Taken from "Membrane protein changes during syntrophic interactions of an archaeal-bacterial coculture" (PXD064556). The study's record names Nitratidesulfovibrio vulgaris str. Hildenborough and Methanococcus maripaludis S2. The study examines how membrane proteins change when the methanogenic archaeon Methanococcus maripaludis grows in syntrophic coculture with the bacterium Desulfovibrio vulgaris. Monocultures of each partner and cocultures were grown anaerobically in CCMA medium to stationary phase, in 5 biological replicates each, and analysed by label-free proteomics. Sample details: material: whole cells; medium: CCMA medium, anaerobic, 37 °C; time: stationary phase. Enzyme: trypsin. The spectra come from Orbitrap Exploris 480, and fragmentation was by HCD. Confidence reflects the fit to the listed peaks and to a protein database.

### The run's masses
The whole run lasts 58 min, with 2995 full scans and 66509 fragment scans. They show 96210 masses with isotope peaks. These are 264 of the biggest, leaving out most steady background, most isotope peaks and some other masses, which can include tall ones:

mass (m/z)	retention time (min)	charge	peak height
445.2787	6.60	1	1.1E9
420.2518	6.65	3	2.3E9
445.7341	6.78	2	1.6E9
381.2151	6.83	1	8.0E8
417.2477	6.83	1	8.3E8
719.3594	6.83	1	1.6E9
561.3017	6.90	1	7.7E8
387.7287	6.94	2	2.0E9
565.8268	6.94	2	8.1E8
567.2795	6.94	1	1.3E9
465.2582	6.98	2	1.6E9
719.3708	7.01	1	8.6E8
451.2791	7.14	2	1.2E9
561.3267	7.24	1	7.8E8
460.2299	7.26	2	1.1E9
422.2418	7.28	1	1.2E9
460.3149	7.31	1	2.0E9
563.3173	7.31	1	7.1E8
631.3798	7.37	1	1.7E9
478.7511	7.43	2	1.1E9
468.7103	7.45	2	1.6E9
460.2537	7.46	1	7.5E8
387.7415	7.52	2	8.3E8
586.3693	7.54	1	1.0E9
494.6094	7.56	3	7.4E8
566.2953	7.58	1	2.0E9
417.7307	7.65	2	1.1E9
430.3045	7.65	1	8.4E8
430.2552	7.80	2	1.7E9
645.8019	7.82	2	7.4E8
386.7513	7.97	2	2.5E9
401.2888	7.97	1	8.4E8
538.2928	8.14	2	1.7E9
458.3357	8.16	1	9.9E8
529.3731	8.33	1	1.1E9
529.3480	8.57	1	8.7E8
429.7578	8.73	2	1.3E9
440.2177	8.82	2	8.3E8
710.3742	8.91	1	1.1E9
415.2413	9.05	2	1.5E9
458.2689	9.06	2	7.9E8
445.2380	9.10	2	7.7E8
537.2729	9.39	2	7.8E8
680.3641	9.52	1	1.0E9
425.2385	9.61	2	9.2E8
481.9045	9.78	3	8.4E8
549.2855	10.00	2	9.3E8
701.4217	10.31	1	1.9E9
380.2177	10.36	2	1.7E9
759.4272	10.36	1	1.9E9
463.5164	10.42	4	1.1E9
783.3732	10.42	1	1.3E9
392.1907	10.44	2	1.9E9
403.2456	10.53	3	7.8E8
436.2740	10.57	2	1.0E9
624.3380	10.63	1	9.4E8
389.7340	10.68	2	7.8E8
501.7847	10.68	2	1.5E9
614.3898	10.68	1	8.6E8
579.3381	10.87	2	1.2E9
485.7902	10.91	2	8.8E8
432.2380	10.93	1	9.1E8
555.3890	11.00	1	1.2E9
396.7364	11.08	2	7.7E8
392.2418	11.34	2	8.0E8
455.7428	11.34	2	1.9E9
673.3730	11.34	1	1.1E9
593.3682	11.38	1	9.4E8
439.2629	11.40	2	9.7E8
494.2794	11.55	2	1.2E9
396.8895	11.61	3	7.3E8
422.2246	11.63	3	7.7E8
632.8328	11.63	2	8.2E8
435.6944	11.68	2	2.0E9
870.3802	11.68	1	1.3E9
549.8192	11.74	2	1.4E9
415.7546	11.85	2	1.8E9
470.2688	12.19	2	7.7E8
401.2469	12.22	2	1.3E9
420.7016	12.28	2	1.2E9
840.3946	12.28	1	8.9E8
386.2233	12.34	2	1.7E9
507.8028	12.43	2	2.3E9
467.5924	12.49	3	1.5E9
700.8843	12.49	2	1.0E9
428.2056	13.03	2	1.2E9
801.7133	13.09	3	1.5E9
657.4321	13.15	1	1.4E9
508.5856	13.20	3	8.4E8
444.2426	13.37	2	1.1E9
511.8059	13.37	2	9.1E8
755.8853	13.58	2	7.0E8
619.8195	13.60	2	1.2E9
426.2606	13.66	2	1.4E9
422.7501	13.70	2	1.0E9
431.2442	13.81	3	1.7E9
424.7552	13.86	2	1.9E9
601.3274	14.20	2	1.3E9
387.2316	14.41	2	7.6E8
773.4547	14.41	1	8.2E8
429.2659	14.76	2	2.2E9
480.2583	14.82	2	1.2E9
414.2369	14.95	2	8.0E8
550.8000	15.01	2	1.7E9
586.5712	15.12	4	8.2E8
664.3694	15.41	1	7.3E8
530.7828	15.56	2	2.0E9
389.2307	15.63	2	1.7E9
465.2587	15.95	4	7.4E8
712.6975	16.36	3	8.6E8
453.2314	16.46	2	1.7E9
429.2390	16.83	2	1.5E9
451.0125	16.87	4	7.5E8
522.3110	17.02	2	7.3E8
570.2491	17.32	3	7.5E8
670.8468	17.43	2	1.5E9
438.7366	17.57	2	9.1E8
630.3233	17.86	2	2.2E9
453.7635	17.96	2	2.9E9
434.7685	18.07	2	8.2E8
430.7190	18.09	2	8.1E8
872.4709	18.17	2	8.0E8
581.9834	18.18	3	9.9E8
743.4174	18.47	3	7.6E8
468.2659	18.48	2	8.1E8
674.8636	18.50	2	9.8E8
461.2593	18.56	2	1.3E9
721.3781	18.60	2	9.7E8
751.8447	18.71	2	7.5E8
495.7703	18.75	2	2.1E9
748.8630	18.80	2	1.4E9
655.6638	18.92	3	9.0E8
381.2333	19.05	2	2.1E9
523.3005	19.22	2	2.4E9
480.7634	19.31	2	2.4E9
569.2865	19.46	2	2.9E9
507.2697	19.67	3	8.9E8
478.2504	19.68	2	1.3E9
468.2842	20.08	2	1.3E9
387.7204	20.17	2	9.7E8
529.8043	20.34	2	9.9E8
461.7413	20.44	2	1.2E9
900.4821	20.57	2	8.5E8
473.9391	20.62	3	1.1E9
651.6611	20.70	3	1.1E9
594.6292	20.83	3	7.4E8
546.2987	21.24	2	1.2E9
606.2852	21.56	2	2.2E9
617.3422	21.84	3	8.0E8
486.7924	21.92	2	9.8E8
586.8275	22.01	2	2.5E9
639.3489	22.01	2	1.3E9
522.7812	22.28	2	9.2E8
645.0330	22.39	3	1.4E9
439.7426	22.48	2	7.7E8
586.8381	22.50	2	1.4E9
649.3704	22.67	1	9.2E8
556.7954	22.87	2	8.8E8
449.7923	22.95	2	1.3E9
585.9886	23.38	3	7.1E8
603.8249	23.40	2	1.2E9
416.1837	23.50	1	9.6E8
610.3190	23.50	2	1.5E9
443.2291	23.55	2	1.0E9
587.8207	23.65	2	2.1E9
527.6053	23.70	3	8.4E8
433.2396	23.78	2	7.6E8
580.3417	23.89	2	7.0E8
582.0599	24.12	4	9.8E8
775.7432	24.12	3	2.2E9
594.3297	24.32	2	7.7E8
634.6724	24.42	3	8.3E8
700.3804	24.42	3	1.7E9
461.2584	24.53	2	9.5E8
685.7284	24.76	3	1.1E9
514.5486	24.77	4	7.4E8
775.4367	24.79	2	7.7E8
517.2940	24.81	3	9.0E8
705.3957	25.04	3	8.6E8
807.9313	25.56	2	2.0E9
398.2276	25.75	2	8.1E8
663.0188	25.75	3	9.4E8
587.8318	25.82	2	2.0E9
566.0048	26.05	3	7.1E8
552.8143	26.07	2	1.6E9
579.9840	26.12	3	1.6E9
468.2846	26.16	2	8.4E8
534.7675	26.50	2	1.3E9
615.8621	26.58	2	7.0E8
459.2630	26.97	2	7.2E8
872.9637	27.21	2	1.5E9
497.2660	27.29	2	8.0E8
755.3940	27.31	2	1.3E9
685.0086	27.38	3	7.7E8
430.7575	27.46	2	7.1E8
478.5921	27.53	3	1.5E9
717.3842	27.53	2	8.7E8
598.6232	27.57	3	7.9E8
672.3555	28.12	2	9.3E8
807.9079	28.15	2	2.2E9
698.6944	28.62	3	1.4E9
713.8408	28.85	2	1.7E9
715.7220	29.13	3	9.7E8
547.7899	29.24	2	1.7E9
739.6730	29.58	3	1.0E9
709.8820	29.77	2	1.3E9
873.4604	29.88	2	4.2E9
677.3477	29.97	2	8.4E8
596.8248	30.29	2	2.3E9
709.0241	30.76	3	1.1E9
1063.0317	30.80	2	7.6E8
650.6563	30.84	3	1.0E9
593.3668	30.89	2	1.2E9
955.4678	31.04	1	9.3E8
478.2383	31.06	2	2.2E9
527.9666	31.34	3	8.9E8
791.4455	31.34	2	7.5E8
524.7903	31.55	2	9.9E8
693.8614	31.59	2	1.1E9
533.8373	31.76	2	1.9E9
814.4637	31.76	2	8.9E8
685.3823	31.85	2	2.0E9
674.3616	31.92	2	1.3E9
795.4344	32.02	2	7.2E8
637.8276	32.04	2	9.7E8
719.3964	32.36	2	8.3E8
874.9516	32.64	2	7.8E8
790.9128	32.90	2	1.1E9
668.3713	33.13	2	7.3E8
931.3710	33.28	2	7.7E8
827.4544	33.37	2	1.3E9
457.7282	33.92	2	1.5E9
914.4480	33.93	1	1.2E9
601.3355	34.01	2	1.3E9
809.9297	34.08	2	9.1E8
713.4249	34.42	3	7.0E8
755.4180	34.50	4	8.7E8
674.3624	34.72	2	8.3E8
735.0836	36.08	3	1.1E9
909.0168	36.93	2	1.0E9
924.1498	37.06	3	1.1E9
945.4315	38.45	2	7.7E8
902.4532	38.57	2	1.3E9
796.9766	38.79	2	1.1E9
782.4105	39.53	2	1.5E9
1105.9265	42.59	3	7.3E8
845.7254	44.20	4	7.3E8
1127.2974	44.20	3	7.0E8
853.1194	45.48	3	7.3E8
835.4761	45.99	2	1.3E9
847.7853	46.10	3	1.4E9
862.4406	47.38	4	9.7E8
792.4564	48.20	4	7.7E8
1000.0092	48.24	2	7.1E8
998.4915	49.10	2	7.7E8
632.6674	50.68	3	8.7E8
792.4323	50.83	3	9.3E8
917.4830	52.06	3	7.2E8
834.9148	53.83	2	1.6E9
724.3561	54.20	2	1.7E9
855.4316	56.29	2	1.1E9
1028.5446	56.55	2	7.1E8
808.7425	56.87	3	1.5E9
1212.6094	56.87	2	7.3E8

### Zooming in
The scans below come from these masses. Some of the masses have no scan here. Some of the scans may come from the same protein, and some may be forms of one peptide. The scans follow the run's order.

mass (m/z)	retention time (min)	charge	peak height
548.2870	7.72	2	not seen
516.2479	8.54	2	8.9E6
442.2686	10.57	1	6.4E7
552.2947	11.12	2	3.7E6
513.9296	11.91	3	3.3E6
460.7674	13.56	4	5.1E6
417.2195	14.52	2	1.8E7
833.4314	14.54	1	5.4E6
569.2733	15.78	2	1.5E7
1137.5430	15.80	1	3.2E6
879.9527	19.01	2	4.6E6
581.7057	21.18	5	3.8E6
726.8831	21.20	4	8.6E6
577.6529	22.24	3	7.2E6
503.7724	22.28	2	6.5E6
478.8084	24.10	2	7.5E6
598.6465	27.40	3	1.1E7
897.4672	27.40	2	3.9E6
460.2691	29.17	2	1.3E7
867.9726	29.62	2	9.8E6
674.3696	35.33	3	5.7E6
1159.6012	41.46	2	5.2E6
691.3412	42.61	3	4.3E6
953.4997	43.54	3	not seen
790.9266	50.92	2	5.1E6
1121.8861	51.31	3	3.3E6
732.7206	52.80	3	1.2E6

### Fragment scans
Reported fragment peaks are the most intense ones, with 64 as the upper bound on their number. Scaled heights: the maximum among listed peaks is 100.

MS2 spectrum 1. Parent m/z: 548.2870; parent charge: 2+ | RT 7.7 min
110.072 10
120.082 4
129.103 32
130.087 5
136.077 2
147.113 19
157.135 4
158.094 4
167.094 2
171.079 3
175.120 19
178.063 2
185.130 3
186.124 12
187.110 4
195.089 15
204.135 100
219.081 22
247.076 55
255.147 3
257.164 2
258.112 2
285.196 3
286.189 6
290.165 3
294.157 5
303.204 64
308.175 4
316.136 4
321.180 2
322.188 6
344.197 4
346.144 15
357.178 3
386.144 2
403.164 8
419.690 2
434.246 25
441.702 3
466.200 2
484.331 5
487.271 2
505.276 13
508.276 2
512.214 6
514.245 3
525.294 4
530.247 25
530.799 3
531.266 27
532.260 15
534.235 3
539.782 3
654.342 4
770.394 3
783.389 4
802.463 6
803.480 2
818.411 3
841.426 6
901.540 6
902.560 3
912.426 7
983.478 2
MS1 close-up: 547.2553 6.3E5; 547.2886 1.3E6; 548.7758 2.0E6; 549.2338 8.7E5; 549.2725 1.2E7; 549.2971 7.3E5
Proposed sequence: unidentified

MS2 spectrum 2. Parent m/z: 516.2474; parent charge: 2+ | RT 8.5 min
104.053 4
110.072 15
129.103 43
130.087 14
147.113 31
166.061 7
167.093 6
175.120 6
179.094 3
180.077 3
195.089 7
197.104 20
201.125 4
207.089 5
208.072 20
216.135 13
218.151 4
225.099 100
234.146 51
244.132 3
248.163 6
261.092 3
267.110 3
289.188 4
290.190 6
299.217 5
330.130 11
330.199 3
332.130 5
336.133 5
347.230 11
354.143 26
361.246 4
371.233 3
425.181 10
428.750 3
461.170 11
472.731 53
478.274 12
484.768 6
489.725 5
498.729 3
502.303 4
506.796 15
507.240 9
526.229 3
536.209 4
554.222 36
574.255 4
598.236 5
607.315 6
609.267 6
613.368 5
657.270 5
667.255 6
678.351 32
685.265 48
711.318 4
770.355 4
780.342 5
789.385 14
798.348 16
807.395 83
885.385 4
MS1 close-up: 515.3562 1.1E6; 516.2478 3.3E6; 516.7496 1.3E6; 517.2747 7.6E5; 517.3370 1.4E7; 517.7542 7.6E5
Proposed sequence: SHEAEMISK (firm)
From: Capsular polysaccharide transport protein, putative (DVU_3140, Q726G8, Nitratidesulfovibrio vulgaris)
Peaks accounted for: 104.053 Imm-M, 110.072 Imm-H, 129.103 y1-H2O, 130.087 y1-NH3, 147.113 y1, 197.104 a2, 201.125 int(IS), 207.089 b2-H2O, 216.135 y2-H2O, 225.099 b2, 234.146 y2, 261.092 int(EM), 267.110 int(HE), 330.130 int(EAE), 332.130 int(AEM), 336.133 b3-H2O, 347.230 y3, 354.143 b3, 425.181 b4, 461.170 int(EAEM), 472.731 y8²⁺, 478.274 y4, 507.240 parent-H2O²⁺, 526.229 a5, 536.209 b5-H2O, 554.222 b5, 607.315 y5, 657.270 a6, 667.255 b6-H2O, 678.351 y6, 685.265 b6, 770.355 a7, 780.342 b7-H2O, 789.385 y7-H2O, 798.348 b7, 807.395 y7, 885.385 b8

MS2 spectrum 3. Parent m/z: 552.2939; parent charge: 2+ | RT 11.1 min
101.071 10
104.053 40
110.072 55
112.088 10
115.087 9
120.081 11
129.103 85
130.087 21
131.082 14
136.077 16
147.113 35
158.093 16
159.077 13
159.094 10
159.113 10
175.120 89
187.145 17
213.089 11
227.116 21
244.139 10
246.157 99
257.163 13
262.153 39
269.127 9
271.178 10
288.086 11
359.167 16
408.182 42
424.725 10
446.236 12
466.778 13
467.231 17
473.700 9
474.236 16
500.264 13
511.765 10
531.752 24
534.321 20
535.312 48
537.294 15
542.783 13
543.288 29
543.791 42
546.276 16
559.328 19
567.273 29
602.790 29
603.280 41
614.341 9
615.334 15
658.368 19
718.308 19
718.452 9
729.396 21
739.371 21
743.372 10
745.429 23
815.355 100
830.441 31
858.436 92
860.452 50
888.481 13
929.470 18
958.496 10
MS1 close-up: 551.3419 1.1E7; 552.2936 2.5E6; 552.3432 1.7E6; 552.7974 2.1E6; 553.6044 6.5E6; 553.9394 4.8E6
Proposed sequence: SRDSVLAEAR (good)
From: Radical SAM domain protein (DVU_2413, Q729D8, Nitratidesulfovibrio vulgaris)
Peaks accounted for: 112.088 Imm-R-NH3, 158.093 y1-NH3, 175.120 y1, 227.116 b2-NH3, 244.139 b2, 246.157 y2, 359.167 b3, 446.236 y4, 500.264 y9-NH3²⁺, 543.288 parent-H2O²⁺, 543.791 parent-NH3²⁺, 559.328 y5, 729.396 b7, 745.429 y7, 830.441 a8, 858.436 b8, 860.452 y8, 929.470 b9

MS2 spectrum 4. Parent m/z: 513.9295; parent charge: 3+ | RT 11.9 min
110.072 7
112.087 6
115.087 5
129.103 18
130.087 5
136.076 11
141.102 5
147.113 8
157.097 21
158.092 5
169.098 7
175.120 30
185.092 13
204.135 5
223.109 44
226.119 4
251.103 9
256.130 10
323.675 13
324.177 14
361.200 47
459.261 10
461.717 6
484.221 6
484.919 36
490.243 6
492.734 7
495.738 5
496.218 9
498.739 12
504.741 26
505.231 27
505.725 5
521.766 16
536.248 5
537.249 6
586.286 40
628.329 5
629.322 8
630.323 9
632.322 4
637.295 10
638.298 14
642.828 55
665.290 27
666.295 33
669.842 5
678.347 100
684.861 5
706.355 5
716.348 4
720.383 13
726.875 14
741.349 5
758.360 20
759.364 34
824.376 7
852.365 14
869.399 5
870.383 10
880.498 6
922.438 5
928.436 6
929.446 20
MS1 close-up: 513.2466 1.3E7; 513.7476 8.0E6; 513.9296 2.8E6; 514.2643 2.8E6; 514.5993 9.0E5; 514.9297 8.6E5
Proposed sequence: SPALEAYREHNPR (firm)
From: Class I SAM-dependent methyltransferase (DVU_0358, Q72F56, Nitratidesulfovibrio vulgaris)
Peaks accounted for: 110.072 Imm-H, 112.087 Imm-R-NH3, 136.076 Imm-Y, 157.097 a2, 158.092 y1-NH3, 175.120 y1, 185.092 b2, 256.130 b3, 484.919 y12³⁺, 521.766 y8²⁺, 586.286 y9²⁺, 642.828 y10²⁺, 678.347 y11²⁺, 726.875 y12²⁺

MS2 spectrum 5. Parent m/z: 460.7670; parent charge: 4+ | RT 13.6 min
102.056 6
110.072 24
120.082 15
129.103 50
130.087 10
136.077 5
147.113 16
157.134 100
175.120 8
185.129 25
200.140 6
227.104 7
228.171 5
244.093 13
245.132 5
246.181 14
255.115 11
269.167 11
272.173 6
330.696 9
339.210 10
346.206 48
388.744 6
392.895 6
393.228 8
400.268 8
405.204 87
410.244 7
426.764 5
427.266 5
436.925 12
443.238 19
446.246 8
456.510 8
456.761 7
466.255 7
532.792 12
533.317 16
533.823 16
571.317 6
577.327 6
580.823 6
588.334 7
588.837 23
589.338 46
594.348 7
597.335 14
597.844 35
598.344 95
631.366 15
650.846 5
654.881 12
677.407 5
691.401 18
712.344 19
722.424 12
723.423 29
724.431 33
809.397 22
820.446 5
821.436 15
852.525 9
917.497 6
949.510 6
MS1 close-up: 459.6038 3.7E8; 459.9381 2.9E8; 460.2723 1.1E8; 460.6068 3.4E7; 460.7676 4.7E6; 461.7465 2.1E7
Proposed sequence: KANLIHVFPEPGHKPR (firm)
From: Ribosome maturation factor RimP (rimP, Q72EQ8, Nitratidesulfovibrio vulgaris)
Peaks accounted for: 102.056 Imm-E, 110.072 Imm-H, 120.082 Imm-F, 175.120 y1, 200.140 b2, 269.167 y4²⁺, 272.173 y2, 330.696 b6-NH3²⁺, 339.210 b6²⁺, 346.206 y6²⁺, 388.744 b7²⁺, 400.268 y3, 410.244 b4-NH3, 427.266 b4, 456.510 parent-NH3⁴⁺, 456.761 parent-NH3⁴⁺ isotope, 532.792 y9²⁺, 571.317 y15³⁺, 577.327 y5-NH3, 594.348 y5, 650.846 y11²⁺, 677.407 b6, 691.401 y6, 820.446 y7, 917.497 y8

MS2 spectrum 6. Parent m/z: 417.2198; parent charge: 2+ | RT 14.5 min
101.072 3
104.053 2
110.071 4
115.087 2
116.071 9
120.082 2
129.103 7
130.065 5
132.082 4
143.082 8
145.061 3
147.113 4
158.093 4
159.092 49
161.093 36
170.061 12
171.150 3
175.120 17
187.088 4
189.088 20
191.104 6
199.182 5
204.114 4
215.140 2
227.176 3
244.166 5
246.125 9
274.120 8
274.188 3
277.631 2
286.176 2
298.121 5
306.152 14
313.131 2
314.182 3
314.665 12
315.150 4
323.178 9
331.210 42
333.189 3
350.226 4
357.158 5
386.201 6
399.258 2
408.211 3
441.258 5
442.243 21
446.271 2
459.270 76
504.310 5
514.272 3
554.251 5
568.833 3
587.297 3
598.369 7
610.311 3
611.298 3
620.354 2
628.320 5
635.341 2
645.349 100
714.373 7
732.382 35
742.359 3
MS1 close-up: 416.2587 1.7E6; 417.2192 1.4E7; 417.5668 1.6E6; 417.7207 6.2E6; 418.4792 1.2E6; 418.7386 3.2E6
Proposed sequence: TSWQGVR (firm)
From: Ribosome maturation factor RimP (rimP, Q72EQ8, Nitratidesulfovibrio vulgaris)
Peaks accounted for: 101.072 Imm-Q, 158.093 y1-NH3, 159.092 Imm-W, 161.093 a2, 175.120 y1, 189.088 b2, 246.125 int(SW-CO), 274.120 int(SW), 274.188 y2, 314.182 y3-NH3, 314.665 y5-NH3²⁺, 323.178 y5²⁺, 331.210 y3, 357.158 b3-H2O, 408.211 parent-H2O²⁺, 441.258 y4-H2O, 442.243 y4-NH3, 459.270 y4, 628.320 y5-NH3, 645.349 y5, 714.373 y6-H2O, 732.382 y6

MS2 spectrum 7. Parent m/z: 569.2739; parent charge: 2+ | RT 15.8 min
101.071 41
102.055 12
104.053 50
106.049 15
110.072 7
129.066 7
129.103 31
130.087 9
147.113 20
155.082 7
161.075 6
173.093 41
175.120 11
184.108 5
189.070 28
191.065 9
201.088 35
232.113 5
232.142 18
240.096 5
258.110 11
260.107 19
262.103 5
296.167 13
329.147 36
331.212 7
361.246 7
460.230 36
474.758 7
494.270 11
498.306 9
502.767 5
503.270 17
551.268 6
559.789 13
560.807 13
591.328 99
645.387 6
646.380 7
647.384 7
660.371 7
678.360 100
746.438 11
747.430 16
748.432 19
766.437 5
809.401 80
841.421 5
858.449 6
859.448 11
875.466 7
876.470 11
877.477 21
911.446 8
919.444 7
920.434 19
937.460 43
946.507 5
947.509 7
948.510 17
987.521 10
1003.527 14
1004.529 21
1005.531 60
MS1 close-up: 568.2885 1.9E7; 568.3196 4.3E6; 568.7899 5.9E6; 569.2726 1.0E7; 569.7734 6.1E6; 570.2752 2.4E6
Proposed sequence: AEQMSPYVGR (firm)
From: Ribosome maturation factor RimP (rimP, Q72EQ8, Nitratidesulfovibrio vulgaris)
Peaks accounted for: 101.071 Imm-Q, 102.055 Imm-E, 104.053 Imm-M, 173.093 a2, 175.120 y1, 201.088 b2, 232.142 y2, 258.110 int(EQ), 296.167 y5²⁺, 329.147 b3, 331.212 y3, 460.230 y8-H2O²⁺, 494.270 y4, 591.328 y5, 678.360 y6, 809.401 y7, 919.444 y8-H2O, 920.434 y8-NH3, 937.460 y8
Likely co-fragmented peptide: MGAETFHTLK (2+), giving 147.113 y1, 189.070 b2, 260.107 b3, 361.246 y3, 498.306 y4, 875.466 y7, 946.507 y8, 1003.527 y9

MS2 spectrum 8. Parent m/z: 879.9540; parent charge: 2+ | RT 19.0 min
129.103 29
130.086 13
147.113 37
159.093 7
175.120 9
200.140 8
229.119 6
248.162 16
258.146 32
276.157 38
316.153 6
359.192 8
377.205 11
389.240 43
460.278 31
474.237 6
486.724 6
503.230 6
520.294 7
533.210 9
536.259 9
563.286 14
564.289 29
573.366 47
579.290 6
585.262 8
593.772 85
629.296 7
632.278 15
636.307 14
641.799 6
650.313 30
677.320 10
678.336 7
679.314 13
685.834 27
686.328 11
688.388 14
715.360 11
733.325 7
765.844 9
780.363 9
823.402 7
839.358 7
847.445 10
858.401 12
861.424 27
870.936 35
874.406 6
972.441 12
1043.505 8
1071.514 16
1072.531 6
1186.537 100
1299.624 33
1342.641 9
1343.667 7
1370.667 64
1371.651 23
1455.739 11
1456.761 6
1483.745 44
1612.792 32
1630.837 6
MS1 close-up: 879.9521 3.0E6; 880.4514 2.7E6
Proposed sequence: ISERENENVDLALEK (firm)
From: Cytidylate kinase (cmk, Q6LZK1, Methanococcus maripaludis)
Peaks accounted for: 129.103 y1-H2O, 130.086 y1-NH3, 147.113 y1, 229.119 int(DL), 258.146 y2-H2O, 276.157 y2, 389.240 y3, 460.278 y4, 486.724 b8²⁺, 536.259 b9²⁺, 564.289 y10-NH3²⁺, 573.366 y5, 585.262 b10-NH3²⁺, 593.772 b10²⁺, 641.799 b11-NH3²⁺, 650.313 b11²⁺, 677.320 b12-NH3²⁺, 685.834 b12²⁺, 688.388 y6, 823.402 y14²⁺, 858.401 b7, 870.936 parent-H2O²⁺, 972.441 b8, 1071.514 b9, 1186.537 b10, 1299.624 b11, 1370.667 b12, 1455.739 a13, 1483.745 b13, 1612.792 b14

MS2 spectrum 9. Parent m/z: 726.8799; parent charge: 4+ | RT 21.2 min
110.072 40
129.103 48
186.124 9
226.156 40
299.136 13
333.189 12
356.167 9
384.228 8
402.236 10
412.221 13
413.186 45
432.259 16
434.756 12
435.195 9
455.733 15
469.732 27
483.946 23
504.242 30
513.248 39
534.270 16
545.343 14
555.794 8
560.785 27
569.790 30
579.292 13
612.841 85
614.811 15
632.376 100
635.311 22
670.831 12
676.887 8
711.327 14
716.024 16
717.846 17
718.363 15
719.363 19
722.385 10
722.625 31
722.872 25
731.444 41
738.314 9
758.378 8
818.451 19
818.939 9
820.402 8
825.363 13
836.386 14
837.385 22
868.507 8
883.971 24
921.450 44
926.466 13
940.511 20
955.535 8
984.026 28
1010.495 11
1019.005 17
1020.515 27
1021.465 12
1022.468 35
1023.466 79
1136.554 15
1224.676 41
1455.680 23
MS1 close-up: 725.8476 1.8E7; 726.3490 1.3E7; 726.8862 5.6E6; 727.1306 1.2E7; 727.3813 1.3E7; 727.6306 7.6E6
Proposed sequence: KGEAMGHNLSLMADPKPTASHVSLVGTR (firm)
From: Capsular polysaccharide transport protein, putative (DVU_3140, Q726G8, Nitratidesulfovibrio vulgaris)
Peaks accounted for: 110.072 Imm-H, 186.124 b2, 226.156 int(PK), 333.189 y3, 356.167 b7²⁺, 412.221 int(ADPK), 413.186 b8²⁺, 432.259 y4, 434.756 y8²⁺, 469.732 b9²⁺, 483.946 y14³⁺, 504.242 b10-H2O²⁺, 513.248 b10²⁺, 545.343 y5, 560.785 b11-H2O²⁺, 569.790 b11²⁺, 612.841 y12²⁺, 632.376 y6, 635.311 b12²⁺, 670.831 b13²⁺, 676.887 y13²⁺, 711.327 b7, 722.625 parent-NH3⁴⁺, 722.872 parent-NH3⁴⁺ isotope, 731.444 y7, 758.378 b22³⁺, 818.451 y16²⁺, 868.507 y8, 883.971 y17²⁺, 940.511 y18²⁺, 955.535 y9, 984.026 y19²⁺, 1010.495 b20-NH3²⁺, 1019.005 b20²⁺, 1224.676 y12, 1455.680 b14

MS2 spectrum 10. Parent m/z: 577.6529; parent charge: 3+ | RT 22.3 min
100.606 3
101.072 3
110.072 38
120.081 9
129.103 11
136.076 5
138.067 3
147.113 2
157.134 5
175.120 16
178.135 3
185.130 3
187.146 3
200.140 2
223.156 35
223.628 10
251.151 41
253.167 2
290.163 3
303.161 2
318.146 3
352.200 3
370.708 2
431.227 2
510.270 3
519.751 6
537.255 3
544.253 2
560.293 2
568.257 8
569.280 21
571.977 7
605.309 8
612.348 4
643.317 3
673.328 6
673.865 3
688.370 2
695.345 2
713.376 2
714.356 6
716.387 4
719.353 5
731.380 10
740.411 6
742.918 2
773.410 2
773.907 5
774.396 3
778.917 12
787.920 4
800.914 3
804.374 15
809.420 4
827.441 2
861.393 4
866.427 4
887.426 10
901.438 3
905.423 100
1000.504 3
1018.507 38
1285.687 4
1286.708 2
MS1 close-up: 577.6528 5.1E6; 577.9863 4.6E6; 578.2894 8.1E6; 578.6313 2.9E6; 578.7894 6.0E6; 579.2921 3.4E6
Proposed sequence: LRDVQQFIAVDRDR (firm)
From: Capsular polysaccharide transport protein, putative (DVU_3140, Q726G8, Nitratidesulfovibrio vulgaris)
Peaks accounted for: 101.072 Imm-Q, 120.081 Imm-F, 175.120 y1, 223.628 y3²⁺, 253.167 b2-NH3, 370.708 b6²⁺, 544.253 y4-NH3, 560.293 y9²⁺, 571.977 parent-NH3³⁺, 612.348 b5, 643.317 y5-NH3, 673.865 y11²⁺, 713.376 y6-H2O, 714.356 y6-NH3, 731.380 y6, 740.411 b6, 778.917 b13²⁺, 800.914 y13-NH3²⁺, 809.420 y13²⁺, 827.441 y7-NH3, 1285.687 b11
Likely co-fragmented peptide: HLTMYTFSR (2+), giving 251.151 b2, 352.200 b3, 510.270 y4, 673.328 y5, 804.374 y6, 905.423 y7, 1018.507 y8

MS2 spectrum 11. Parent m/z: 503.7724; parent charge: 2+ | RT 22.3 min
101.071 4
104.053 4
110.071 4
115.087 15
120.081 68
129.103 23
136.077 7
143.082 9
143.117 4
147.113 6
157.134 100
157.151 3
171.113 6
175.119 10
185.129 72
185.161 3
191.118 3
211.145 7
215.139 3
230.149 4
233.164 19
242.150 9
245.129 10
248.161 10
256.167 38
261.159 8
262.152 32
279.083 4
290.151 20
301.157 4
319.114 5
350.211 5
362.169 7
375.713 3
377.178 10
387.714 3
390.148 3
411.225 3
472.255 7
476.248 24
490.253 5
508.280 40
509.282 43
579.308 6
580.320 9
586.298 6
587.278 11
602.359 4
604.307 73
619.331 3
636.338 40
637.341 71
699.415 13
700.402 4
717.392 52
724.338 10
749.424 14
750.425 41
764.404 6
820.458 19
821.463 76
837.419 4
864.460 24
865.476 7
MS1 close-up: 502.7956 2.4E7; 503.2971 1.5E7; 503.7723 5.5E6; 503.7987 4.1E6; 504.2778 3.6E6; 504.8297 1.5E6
Proposed sequence: AAFLQVDSR (firm)
From: Class I SAM-dependent methyltransferase (DVU_0358, Q72F56, Nitratidesulfovibrio vulgaris)
Peaks accounted for: 101.071 Imm-Q, 115.087 a2, 120.081 Imm-F, 143.082 b2, 175.119 y1, 262.152 y2, 290.151 b3, 377.178 y3, 476.248 y4, 586.298 y5-H2O, 587.278 y5-NH3, 604.307 y5, 717.392 y6, 864.460 y7
Likely co-fragmented peptide: ALALGAPYTK (2+), giving 147.113 y1, 185.129 b2, 248.161 y2, 256.167 b3, 411.225 y3, 508.280 y4, 636.338 y6, 749.424 y7, 820.458 y8

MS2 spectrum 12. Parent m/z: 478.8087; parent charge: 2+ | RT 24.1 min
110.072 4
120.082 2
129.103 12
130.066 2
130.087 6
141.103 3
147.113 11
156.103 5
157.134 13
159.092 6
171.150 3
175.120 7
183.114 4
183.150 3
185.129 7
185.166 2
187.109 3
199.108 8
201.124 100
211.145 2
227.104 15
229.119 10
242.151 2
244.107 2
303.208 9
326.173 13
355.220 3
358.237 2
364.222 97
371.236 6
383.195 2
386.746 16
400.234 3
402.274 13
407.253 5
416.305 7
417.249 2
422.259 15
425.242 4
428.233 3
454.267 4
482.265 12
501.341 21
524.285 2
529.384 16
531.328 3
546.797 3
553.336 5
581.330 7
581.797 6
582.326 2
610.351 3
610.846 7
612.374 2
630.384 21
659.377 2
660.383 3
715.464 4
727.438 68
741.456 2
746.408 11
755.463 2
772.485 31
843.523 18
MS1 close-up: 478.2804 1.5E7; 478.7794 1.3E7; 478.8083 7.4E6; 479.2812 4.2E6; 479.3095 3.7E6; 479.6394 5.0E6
Proposed sequence: LAGWILKR (firm)
From: Cytidylate kinase (cmk, Q6LZK1, Methanococcus maripaludis)
Peaks accounted for: 157.134 a2, 159.092 Imm-W, 175.120 y1, 185.129 b2, 242.151 b3, 358.237 y5²⁺, 386.746 y6²⁺, 400.234 a4, 428.233 b4, 529.384 y4, 715.464 y5, 755.463 y6-NH3, 772.485 y6, 843.523 y7
Likely co-fragmented peptide: DIPEVVGVK (2+), giving 147.113 y1, 229.119 b2, 326.173 b3, 402.274 y4, 501.341 y5, 630.384 y6, 727.438 y7

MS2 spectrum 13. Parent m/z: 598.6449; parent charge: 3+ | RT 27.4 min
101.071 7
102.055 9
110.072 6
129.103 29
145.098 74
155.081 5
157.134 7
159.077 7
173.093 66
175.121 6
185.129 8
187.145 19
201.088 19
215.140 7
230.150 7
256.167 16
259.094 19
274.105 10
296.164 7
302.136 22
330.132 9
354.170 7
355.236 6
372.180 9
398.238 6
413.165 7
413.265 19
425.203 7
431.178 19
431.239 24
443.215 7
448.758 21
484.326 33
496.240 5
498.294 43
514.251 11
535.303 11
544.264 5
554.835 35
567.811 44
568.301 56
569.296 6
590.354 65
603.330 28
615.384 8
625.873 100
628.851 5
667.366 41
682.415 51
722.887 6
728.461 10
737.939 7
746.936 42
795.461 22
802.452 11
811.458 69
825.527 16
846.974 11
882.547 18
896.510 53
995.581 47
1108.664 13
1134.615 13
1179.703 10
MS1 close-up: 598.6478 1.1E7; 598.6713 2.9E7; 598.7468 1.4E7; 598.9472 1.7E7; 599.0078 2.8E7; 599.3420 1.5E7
Proposed sequence: TGDTTIAPGDHLMVLPR (good)
From: Capsular polysaccharide transport protein, putative (DVU_3140, Q726G8, Nitratidesulfovibrio vulgaris)
Peaks accounted for: 110.072 Imm-H, 159.077 b2, 175.121 y1, 274.105 b3, 484.326 y4, 567.811 y10²⁺, 603.330 y11²⁺, 1134.615 y10
Likely co-fragmented peptide: TAEELAAIVTKVHGAGAR (3+), giving 173.093 b2, 302.136 b3, 431.178 b4, 431.239 y5, 544.264 b5, 568.301 y6, 667.366 y7, 795.461 y8, 896.510 y9, 995.581 y10, 1108.664 y11, 1179.703 y12

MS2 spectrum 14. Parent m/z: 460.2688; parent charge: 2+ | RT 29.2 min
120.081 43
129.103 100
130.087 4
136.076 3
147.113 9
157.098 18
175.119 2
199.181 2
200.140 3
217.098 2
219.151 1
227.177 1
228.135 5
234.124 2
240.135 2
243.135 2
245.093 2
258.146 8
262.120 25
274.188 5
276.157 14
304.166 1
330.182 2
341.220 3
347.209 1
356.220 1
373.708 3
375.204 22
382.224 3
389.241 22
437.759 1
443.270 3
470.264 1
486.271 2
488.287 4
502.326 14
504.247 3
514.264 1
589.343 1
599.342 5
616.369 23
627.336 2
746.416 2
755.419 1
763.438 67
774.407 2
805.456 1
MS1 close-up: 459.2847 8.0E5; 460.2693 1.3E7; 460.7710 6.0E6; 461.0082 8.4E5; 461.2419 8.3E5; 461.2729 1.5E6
Proposed sequence: GVFNIIEK (firm)
From: Cytidylate kinase (cmk, Q6LZK1, Methanococcus maripaludis)
Peaks accounted for: 120.081 Imm-F, 129.103 a2, 130.087 y1-NH3, 147.113 y1, 157.098 b2, 199.181 int(II-CO), 200.140 int(NI-CO), 227.177 int(II), 228.135 int(NI), 234.124 int(FN-CO), 243.135 int(IE), 258.146 y2-H2O, 262.120 int(FN), 276.157 y2, 304.166 b3, 341.220 int(NII), 356.220 int(IIE), 373.708 y6-NH3²⁺, 375.204 int(FNI), 382.224 y6²⁺, 389.241 y3, 470.264 int(NIIE), 488.287 int(FNII), 502.326 y4, 514.264 b5-NH3, 599.342 y5-NH3, 616.369 y5, 746.416 y6-NH3, 755.419 b7-H2O, 763.438 y6

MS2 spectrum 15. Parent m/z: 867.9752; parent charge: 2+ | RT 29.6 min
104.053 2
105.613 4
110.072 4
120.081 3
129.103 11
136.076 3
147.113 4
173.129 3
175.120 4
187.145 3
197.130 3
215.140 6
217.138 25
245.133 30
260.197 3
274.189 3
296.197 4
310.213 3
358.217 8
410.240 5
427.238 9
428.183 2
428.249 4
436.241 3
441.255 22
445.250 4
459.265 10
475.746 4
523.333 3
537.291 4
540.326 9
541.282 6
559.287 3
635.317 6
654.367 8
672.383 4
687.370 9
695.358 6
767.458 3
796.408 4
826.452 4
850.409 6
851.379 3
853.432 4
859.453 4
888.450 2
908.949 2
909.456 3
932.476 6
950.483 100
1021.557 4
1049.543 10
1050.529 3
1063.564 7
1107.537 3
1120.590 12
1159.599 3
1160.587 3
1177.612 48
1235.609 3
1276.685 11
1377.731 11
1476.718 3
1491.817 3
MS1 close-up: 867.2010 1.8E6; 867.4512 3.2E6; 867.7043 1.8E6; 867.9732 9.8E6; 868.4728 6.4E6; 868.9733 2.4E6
Proposed sequence: MIITVGGLPGTGTTTTSK (firm)
From: Cytidylate kinase (cmk, Q6LZK1, Methanococcus maripaludis)
Peaks accounted for: 104.053 Imm-M, 129.103 y1-H2O, 147.113 y1, 187.145 int(IT-CO), 197.130 int(IT-H2O), 215.140 int(IT), 217.138 a2, 245.133 b2, 358.217 b3, 436.241 y4, 441.255 b4-H2O, 459.265 b4, 475.746 y10²⁺, 537.291 y5, 540.326 b5-H2O, 654.367 b7-H2O, 672.383 b7, 695.358 y7, 767.458 b8-H2O, 796.408 y8, 853.432 y9, 859.453 parent-NH3²⁺, 932.476 y10-H2O, 950.483 y10, 1063.564 y11, 1120.590 y12, 1159.599 y13-H2O, 1160.587 y13-NH3, 1177.612 y13, 1276.685 y14, 1377.731 y15

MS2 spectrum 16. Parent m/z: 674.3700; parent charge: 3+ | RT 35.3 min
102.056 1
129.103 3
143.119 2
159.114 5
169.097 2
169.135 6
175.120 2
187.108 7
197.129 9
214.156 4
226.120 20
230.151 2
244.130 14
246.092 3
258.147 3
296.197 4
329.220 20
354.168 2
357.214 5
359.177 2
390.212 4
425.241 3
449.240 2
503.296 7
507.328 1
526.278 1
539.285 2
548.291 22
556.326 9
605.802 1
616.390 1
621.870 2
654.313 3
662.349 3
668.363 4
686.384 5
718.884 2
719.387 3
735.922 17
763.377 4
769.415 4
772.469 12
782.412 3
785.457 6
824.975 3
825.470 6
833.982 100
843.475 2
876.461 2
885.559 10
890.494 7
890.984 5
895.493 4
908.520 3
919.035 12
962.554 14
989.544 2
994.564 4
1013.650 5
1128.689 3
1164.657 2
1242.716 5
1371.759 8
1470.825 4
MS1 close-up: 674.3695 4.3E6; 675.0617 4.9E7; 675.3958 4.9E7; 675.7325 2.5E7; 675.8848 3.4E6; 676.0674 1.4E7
Proposed sequence: QIELTLIDPTPEWPGRR (good)
From: Ribosome maturation factor RimP (rimP, Q72EQ8, Nitratidesulfovibrio vulgaris)
Peaks accounted for: 102.056 Imm-E, 175.120 y1, 214.156 a2, 354.168 b3-NH3, 449.240 y7²⁺, 539.285 y9-H2O²⁺, 548.291 y9²⁺, 605.802 y10²⁺, 662.349 y11²⁺, 668.363 parent-H2O³⁺, 718.884 y12²⁺, 719.387 y12²⁺ isotope, 769.415 y13²⁺, 782.412 y6-H2O, 908.520 b8-H2O
Likely co-fragmented peptide: VSGLPVVENDKLVGILTNR (3+), giving 187.108 b2, 244.130 b3, 357.214 b4, 390.212 y3, 503.296 y4, 772.469 y7, 885.559 y8, 895.493 b9, 1013.650 y9, 1242.716 y11, 1371.759 y12

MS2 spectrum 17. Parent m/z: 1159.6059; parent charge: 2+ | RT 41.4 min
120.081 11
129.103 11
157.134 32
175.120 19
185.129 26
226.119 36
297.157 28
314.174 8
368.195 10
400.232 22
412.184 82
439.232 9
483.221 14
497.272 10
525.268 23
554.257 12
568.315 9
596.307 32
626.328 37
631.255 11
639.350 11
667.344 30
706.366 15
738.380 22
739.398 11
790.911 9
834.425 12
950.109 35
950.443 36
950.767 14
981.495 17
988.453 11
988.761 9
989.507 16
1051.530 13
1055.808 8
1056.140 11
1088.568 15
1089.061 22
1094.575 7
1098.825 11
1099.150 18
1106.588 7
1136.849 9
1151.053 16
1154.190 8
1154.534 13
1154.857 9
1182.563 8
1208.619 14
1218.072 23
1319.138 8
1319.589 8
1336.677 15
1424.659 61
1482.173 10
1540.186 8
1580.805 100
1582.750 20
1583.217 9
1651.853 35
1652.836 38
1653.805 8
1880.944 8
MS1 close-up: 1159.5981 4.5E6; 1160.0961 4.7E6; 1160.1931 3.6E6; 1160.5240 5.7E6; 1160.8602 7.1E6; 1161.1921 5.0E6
Proposed sequence: AAPQADIAPFGANLFQGNFAAAR (good)
From: Capsular polysaccharide transport protein, putative (DVU_3140, Q726G8, Nitratidesulfovibrio vulgaris)
Peaks accounted for: 120.081 Imm-F, 175.120 y1, 297.157 int(APQ), 368.195 b4, 412.184 int(PQAD), 439.232 b5, 525.268 int(PQADI), 554.257 b6, 596.307 y11-NH3²⁺, 639.350 a7, 667.344 b7, 706.366 y7, 738.380 b8, 790.911 y15²⁺, 834.425 y8, 981.495 y9, 1094.575 y10, 1208.619 y11, 1336.677 y13, 1580.805 y15, 1651.853 y16

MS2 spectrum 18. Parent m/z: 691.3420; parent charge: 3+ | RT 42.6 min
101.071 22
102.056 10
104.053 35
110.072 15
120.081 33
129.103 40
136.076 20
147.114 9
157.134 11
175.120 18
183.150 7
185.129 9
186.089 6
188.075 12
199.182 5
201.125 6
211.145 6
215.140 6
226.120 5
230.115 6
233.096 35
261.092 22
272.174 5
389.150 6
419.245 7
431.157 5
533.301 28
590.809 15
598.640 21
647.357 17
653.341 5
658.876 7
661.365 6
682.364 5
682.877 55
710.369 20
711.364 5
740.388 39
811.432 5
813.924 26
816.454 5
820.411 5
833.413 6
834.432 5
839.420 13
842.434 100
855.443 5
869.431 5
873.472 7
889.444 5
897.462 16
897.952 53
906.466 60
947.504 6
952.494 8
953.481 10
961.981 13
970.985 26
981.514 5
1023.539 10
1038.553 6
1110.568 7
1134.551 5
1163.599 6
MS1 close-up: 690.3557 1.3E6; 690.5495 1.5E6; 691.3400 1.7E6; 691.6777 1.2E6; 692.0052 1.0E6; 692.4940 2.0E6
Proposed sequence: MEQGFDALDFTRLELMR (firm)
From: Class I SAM-dependent methyltransferase (DVU_0358, Q72F56, Nitratidesulfovibrio vulgaris)
Peaks accounted for: 101.071 Imm-Q, 102.056 Imm-E, 104.053 Imm-M, 120.081 Imm-F, 157.134 int(AL-CO), 175.120 y1, 185.129 int(AL), 186.089 int(QG), 233.096 a2, 261.092 b2, 389.150 b3, 419.245 y3, 533.301 y8²⁺, 590.809 y9²⁺, 647.357 y10²⁺, 682.877 y11²⁺, 740.388 y12²⁺, 813.924 y13²⁺, 842.434 y14²⁺, 897.462 y15-H2O²⁺, 897.952 y15-NH3²⁺, 906.466 y15²⁺, 961.981 y16-H2O²⁺, 970.985 y16²⁺, 1163.599 y9-NH3
Likely co-fragmented peptide: NKFGIEMTQALEGYMLAR (3+), giving 710.369 y6, 820.411 b7, 952.494 y8, 1023.539 y9

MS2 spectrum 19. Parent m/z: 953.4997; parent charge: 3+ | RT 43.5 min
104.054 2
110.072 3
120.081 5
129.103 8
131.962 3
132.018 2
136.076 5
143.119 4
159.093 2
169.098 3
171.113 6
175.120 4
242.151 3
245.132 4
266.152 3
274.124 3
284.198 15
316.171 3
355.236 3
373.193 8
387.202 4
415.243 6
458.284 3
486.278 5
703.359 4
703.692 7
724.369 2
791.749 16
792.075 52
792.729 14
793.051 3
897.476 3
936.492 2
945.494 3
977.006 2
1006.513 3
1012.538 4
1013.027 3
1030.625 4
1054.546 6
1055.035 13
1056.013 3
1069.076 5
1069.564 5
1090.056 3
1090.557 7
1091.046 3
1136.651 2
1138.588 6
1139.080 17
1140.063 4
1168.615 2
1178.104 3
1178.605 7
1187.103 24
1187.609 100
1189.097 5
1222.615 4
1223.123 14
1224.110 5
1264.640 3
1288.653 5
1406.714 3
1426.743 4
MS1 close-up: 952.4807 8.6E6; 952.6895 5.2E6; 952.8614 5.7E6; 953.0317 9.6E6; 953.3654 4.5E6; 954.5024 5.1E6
Proposed sequence: AVIMAPPAPPMSSEDLDRLYALPFTR (good)
From: Radical SAM domain protein (DVU_2413, Q729D8, Nitratidesulfovibrio vulgaris)
Peaks accounted for: 104.054 Imm-M, 120.081 Imm-F, 136.076 Imm-Y, 143.119 a2, 171.113 b2, 175.120 y1, 266.152 int(APP), 284.198 b3, 316.171 int(IMA), 415.243 b4, 458.284 a5, 486.278 b5, 1054.546 y18²⁺, 1090.056 y19²⁺, 1090.557 y19²⁺ isotope, 1136.651 y9, 1138.588 y20²⁺, 1178.104 y21-H2O²⁺, 1178.605 y21-NH3²⁺, 1187.103 y21²⁺, 1222.615 y22²⁺

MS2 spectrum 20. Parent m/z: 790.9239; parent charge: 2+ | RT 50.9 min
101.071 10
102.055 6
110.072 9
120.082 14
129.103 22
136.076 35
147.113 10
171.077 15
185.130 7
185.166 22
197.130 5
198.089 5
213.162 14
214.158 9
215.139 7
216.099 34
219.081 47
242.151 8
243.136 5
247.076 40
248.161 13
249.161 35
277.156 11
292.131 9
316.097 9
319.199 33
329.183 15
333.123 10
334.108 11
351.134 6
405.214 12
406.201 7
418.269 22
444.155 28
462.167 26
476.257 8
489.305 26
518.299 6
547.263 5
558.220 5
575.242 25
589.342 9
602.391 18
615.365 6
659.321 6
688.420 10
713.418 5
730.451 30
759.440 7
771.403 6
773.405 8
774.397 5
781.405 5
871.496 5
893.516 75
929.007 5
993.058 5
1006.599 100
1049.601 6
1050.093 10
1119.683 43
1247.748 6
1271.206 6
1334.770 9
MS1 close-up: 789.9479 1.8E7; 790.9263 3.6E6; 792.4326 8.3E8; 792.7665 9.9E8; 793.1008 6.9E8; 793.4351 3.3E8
Proposed sequence: DMSQILYQIAVATK (firm)
From: Capsular polysaccharide transport protein, putative (DVU_3140, Q726G8, Nitratidesulfovibrio vulgaris)
Peaks accounted for: 101.071 Imm-Q, 129.103 y1-H2O, 136.076 Imm-Y, 147.113 y1, 185.130 int(IA), 198.089 int(SQ-H2O), 214.158 int(QI-CO), 216.099 int(SQ), 219.081 a2, 242.151 int(QI), 247.076 b2, 248.161 y2, 249.161 int(LY-CO), 277.156 int(LY), 292.131 int(YQ), 316.097 b3-H2O, 319.199 y3, 329.183 int(SQI), 334.108 b3, 405.214 int(LYQ), 418.269 y4, 444.155 b4-H2O, 462.167 b4, 489.305 y5, 518.299 int(QILY), 558.220 b5-NH3, 602.391 y6, 615.365 y11-H2O²⁺, 713.418 y7-NH3, 730.451 y7, 893.516 y8, 1006.599 y9, 1119.683 y10, 1247.748 y11, 1334.770 y12

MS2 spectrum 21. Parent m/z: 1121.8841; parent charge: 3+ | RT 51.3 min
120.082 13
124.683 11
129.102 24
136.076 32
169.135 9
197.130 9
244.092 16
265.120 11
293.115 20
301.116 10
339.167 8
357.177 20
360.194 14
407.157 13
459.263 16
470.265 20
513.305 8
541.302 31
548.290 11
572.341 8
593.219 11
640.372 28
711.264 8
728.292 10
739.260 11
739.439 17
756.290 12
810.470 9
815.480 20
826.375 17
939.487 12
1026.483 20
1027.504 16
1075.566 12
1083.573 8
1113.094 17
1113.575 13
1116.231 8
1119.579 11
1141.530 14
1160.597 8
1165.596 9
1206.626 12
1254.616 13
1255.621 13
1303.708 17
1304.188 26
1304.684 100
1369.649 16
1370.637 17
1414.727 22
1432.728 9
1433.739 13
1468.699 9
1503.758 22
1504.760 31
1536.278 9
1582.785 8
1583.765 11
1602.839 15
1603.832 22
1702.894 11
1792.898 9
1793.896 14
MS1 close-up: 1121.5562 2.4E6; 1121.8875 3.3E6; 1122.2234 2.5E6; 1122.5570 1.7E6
Proposed sequence: YENEGYPVYVLKDPIN[Deamidated]VDLDSIYDRIME (good)
From: HIT domain-containing protein (MMP0331, Q6M0E0, Methanococcus maripaludis)
Peaks accounted for: 136.076 Imm-Y, 265.120 a2, 293.115 b2, 301.116 int(NEG), 360.194 int(YPV), 407.157 b3, 459.263 int(PVYV), 548.290 y4, 593.219 b5, 728.292 a6, 739.260 b6-NH3, 756.290 b6, 826.375 y6, 939.487 y7, 1026.483 y8, 1075.566 y18²⁺, 1141.530 y9, 1206.626 y20²⁺, 1254.616 y10, 1255.621 y10 isotope, 1304.684 y22²⁺, 1369.649 y11, 1414.727 y24²⁺, 1468.699 y12, 1536.278 y26²⁺, 1583.765 y13, 1793.896 y15

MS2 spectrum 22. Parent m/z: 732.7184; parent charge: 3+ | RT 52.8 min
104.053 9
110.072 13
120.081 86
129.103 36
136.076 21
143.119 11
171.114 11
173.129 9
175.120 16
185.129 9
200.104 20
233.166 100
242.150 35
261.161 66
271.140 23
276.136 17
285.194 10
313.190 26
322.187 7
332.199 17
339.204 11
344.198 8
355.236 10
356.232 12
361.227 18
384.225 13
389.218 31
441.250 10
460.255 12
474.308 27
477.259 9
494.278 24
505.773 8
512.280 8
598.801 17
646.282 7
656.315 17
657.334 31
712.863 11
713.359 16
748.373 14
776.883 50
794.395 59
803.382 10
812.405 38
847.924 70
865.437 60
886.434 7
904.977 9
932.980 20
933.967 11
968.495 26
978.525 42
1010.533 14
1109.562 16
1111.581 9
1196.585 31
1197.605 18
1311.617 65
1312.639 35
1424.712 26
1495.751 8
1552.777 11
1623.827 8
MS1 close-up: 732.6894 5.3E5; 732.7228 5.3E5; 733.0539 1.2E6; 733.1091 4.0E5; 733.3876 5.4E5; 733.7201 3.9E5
Proposed sequence: LFAGIAAGAIDSMLAHYTAFR (firm)
From: Radical SAM domain protein (DVU_2413, Q729D8, Nitratidesulfovibrio vulgaris)
Peaks accounted for: 104.053 Imm-M, 110.072 Imm-H, 120.081 Imm-F, 136.076 Imm-Y, 143.119 int(GI-CO), 171.114 int(GI), 175.120 y1, 185.129 int(IA), 200.104 int(AAG), 233.166 a2, 242.150 int(AGI), 261.161 b2, 271.140 int(AAGA), 276.136 int(FAG), 313.190 int(AGIA), 322.187 y2, 332.199 b3, 361.227 a4, 389.218 b4, 494.278 y4, 598.801 y10²⁺, 656.315 y11²⁺, 657.334 y5, 712.863 y12²⁺, 713.359 y12²⁺ isotope, 748.373 y13²⁺, 776.883 y14²⁺, 794.395 y6, 803.382 y15-H2O²⁺, 812.405 y15²⁺, 847.924 y16²⁺, 865.437 y7, 932.980 y18²⁺, 968.495 y19²⁺, 978.525 y8, 1109.562 y9, 1196.585 y10, 1311.617 y11, 1424.712 y12, 1495.751 y13, 1552.777 y14, 1623.827 y15

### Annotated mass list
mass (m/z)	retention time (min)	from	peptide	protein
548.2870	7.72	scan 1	unassigned	-
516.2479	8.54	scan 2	SHEAEMISK	Capsular polysaccharide transport protein, putative (Q726G8)
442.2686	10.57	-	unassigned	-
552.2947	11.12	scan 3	SRDSVLAEAR	Radical SAM domain protein (Q729D8)
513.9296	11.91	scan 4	SPALEAYREHNPR	Class I SAM-dependent methyltransferase (Q72F56)
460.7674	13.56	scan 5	KANLIHVFPEPGHKPR	rimP
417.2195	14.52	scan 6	TSWQGVR	rimP
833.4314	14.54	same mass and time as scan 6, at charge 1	TSWQGVR	rimP
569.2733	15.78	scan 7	AEQMSPYVGR	rimP
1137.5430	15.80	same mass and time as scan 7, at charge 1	AEQMSPYVGR	rimP
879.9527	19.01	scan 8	ISERENENVDLALEK	cmk
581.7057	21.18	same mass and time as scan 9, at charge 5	KGEAMGHNLSLMADPKPTASHVSLVGTR	Capsular polysaccharide transport protein, putative (Q726G8)
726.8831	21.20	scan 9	KGEAMGHNLSLMADPKPTASHVSLVGTR	Capsular polysaccharide transport protein, putative (Q726G8)
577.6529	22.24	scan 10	LRDVQQFIAVDRDR	Capsular polysaccharide transport protein, putative (Q726G8)
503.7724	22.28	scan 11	AAFLQVDSR	Class I SAM-dependent methyltransferase (Q72F56)
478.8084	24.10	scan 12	LAGWILKR	cmk
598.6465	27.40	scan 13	TGDTTIAPGDHLMVLPR	Capsular polysaccharide transport protein, putative (Q726G8)
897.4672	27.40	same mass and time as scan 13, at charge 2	TGDTTIAPGDHLMVLPR	Capsular polysaccharide transport protein, putative (Q726G8)
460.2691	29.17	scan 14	GVFNIIEK	cmk
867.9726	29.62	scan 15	MIITVGGLPGTGTTTTSK	cmk
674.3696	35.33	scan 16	QIELTLIDPTPEWPGRR	rimP
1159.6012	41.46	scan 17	AAPQADIAPFGANLFQGNFAAAR	Capsular polysaccharide transport protein, putative (Q726G8)
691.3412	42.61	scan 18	MEQGFDALDFTRLELMR	Class I SAM-dependent methyltransferase (Q72F56)
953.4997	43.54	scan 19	AVIMAPPAPPMSSEDLDRLYALPFTR	Radical SAM domain protein (Q729D8)
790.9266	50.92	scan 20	DMSQILYQIAVATK	Capsular polysaccharide transport protein, putative (Q726G8)
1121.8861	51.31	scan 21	YENEGYPVYVLKDPIN[Deamidated]VDLDSIYDRIME	HIT domain-containing protein (Q6M0E0)
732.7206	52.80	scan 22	LFAGIAAGAIDSMLAHYTAFR	Radical SAM domain protein (Q729D8)

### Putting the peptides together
- Scans 2, 9, 10, 13, 17 and 20: 6 peptides of Capsular polysaccharide transport protein, putative (DVU_3140, Q726G8, Nitratidesulfovibrio vulgaris). These scans cover residues 42-64, 246-273, 331-344, 391-399, 492-508 and 519-532 of its 537 residues.
- Scans 3, 19 and 22: 3 peptides of Radical SAM domain protein (DVU_2413, Q729D8, Nitratidesulfovibrio vulgaris). These scans cover residues 87-107, 275-300 and 347-356 of its 680 residues.
- Scans 4, 11 and 18: 3 peptides of Class I SAM-dependent methyltransferase (DVU_0358, Q72F56, Nitratidesulfovibrio vulgaris). These scans cover residues 1-17 and 119-140 of its 247 residues.
- Scans 5, 6, 7 and 16: 4 peptides of Ribosome maturation factor RimP (rimP, Q72EQ8, Nitratidesulfovibrio vulgaris). These scans cover residues 90-116 and 149-171 of its 172 residues.
- Scans 8, 12, 14 and 15: 4 peptides of Cytidylate kinase (cmk, Q6LZK1, Methanococcus maripaludis). These scans cover residues 1-18, 82-89, 111-125 and 164-171 of its 178 residues.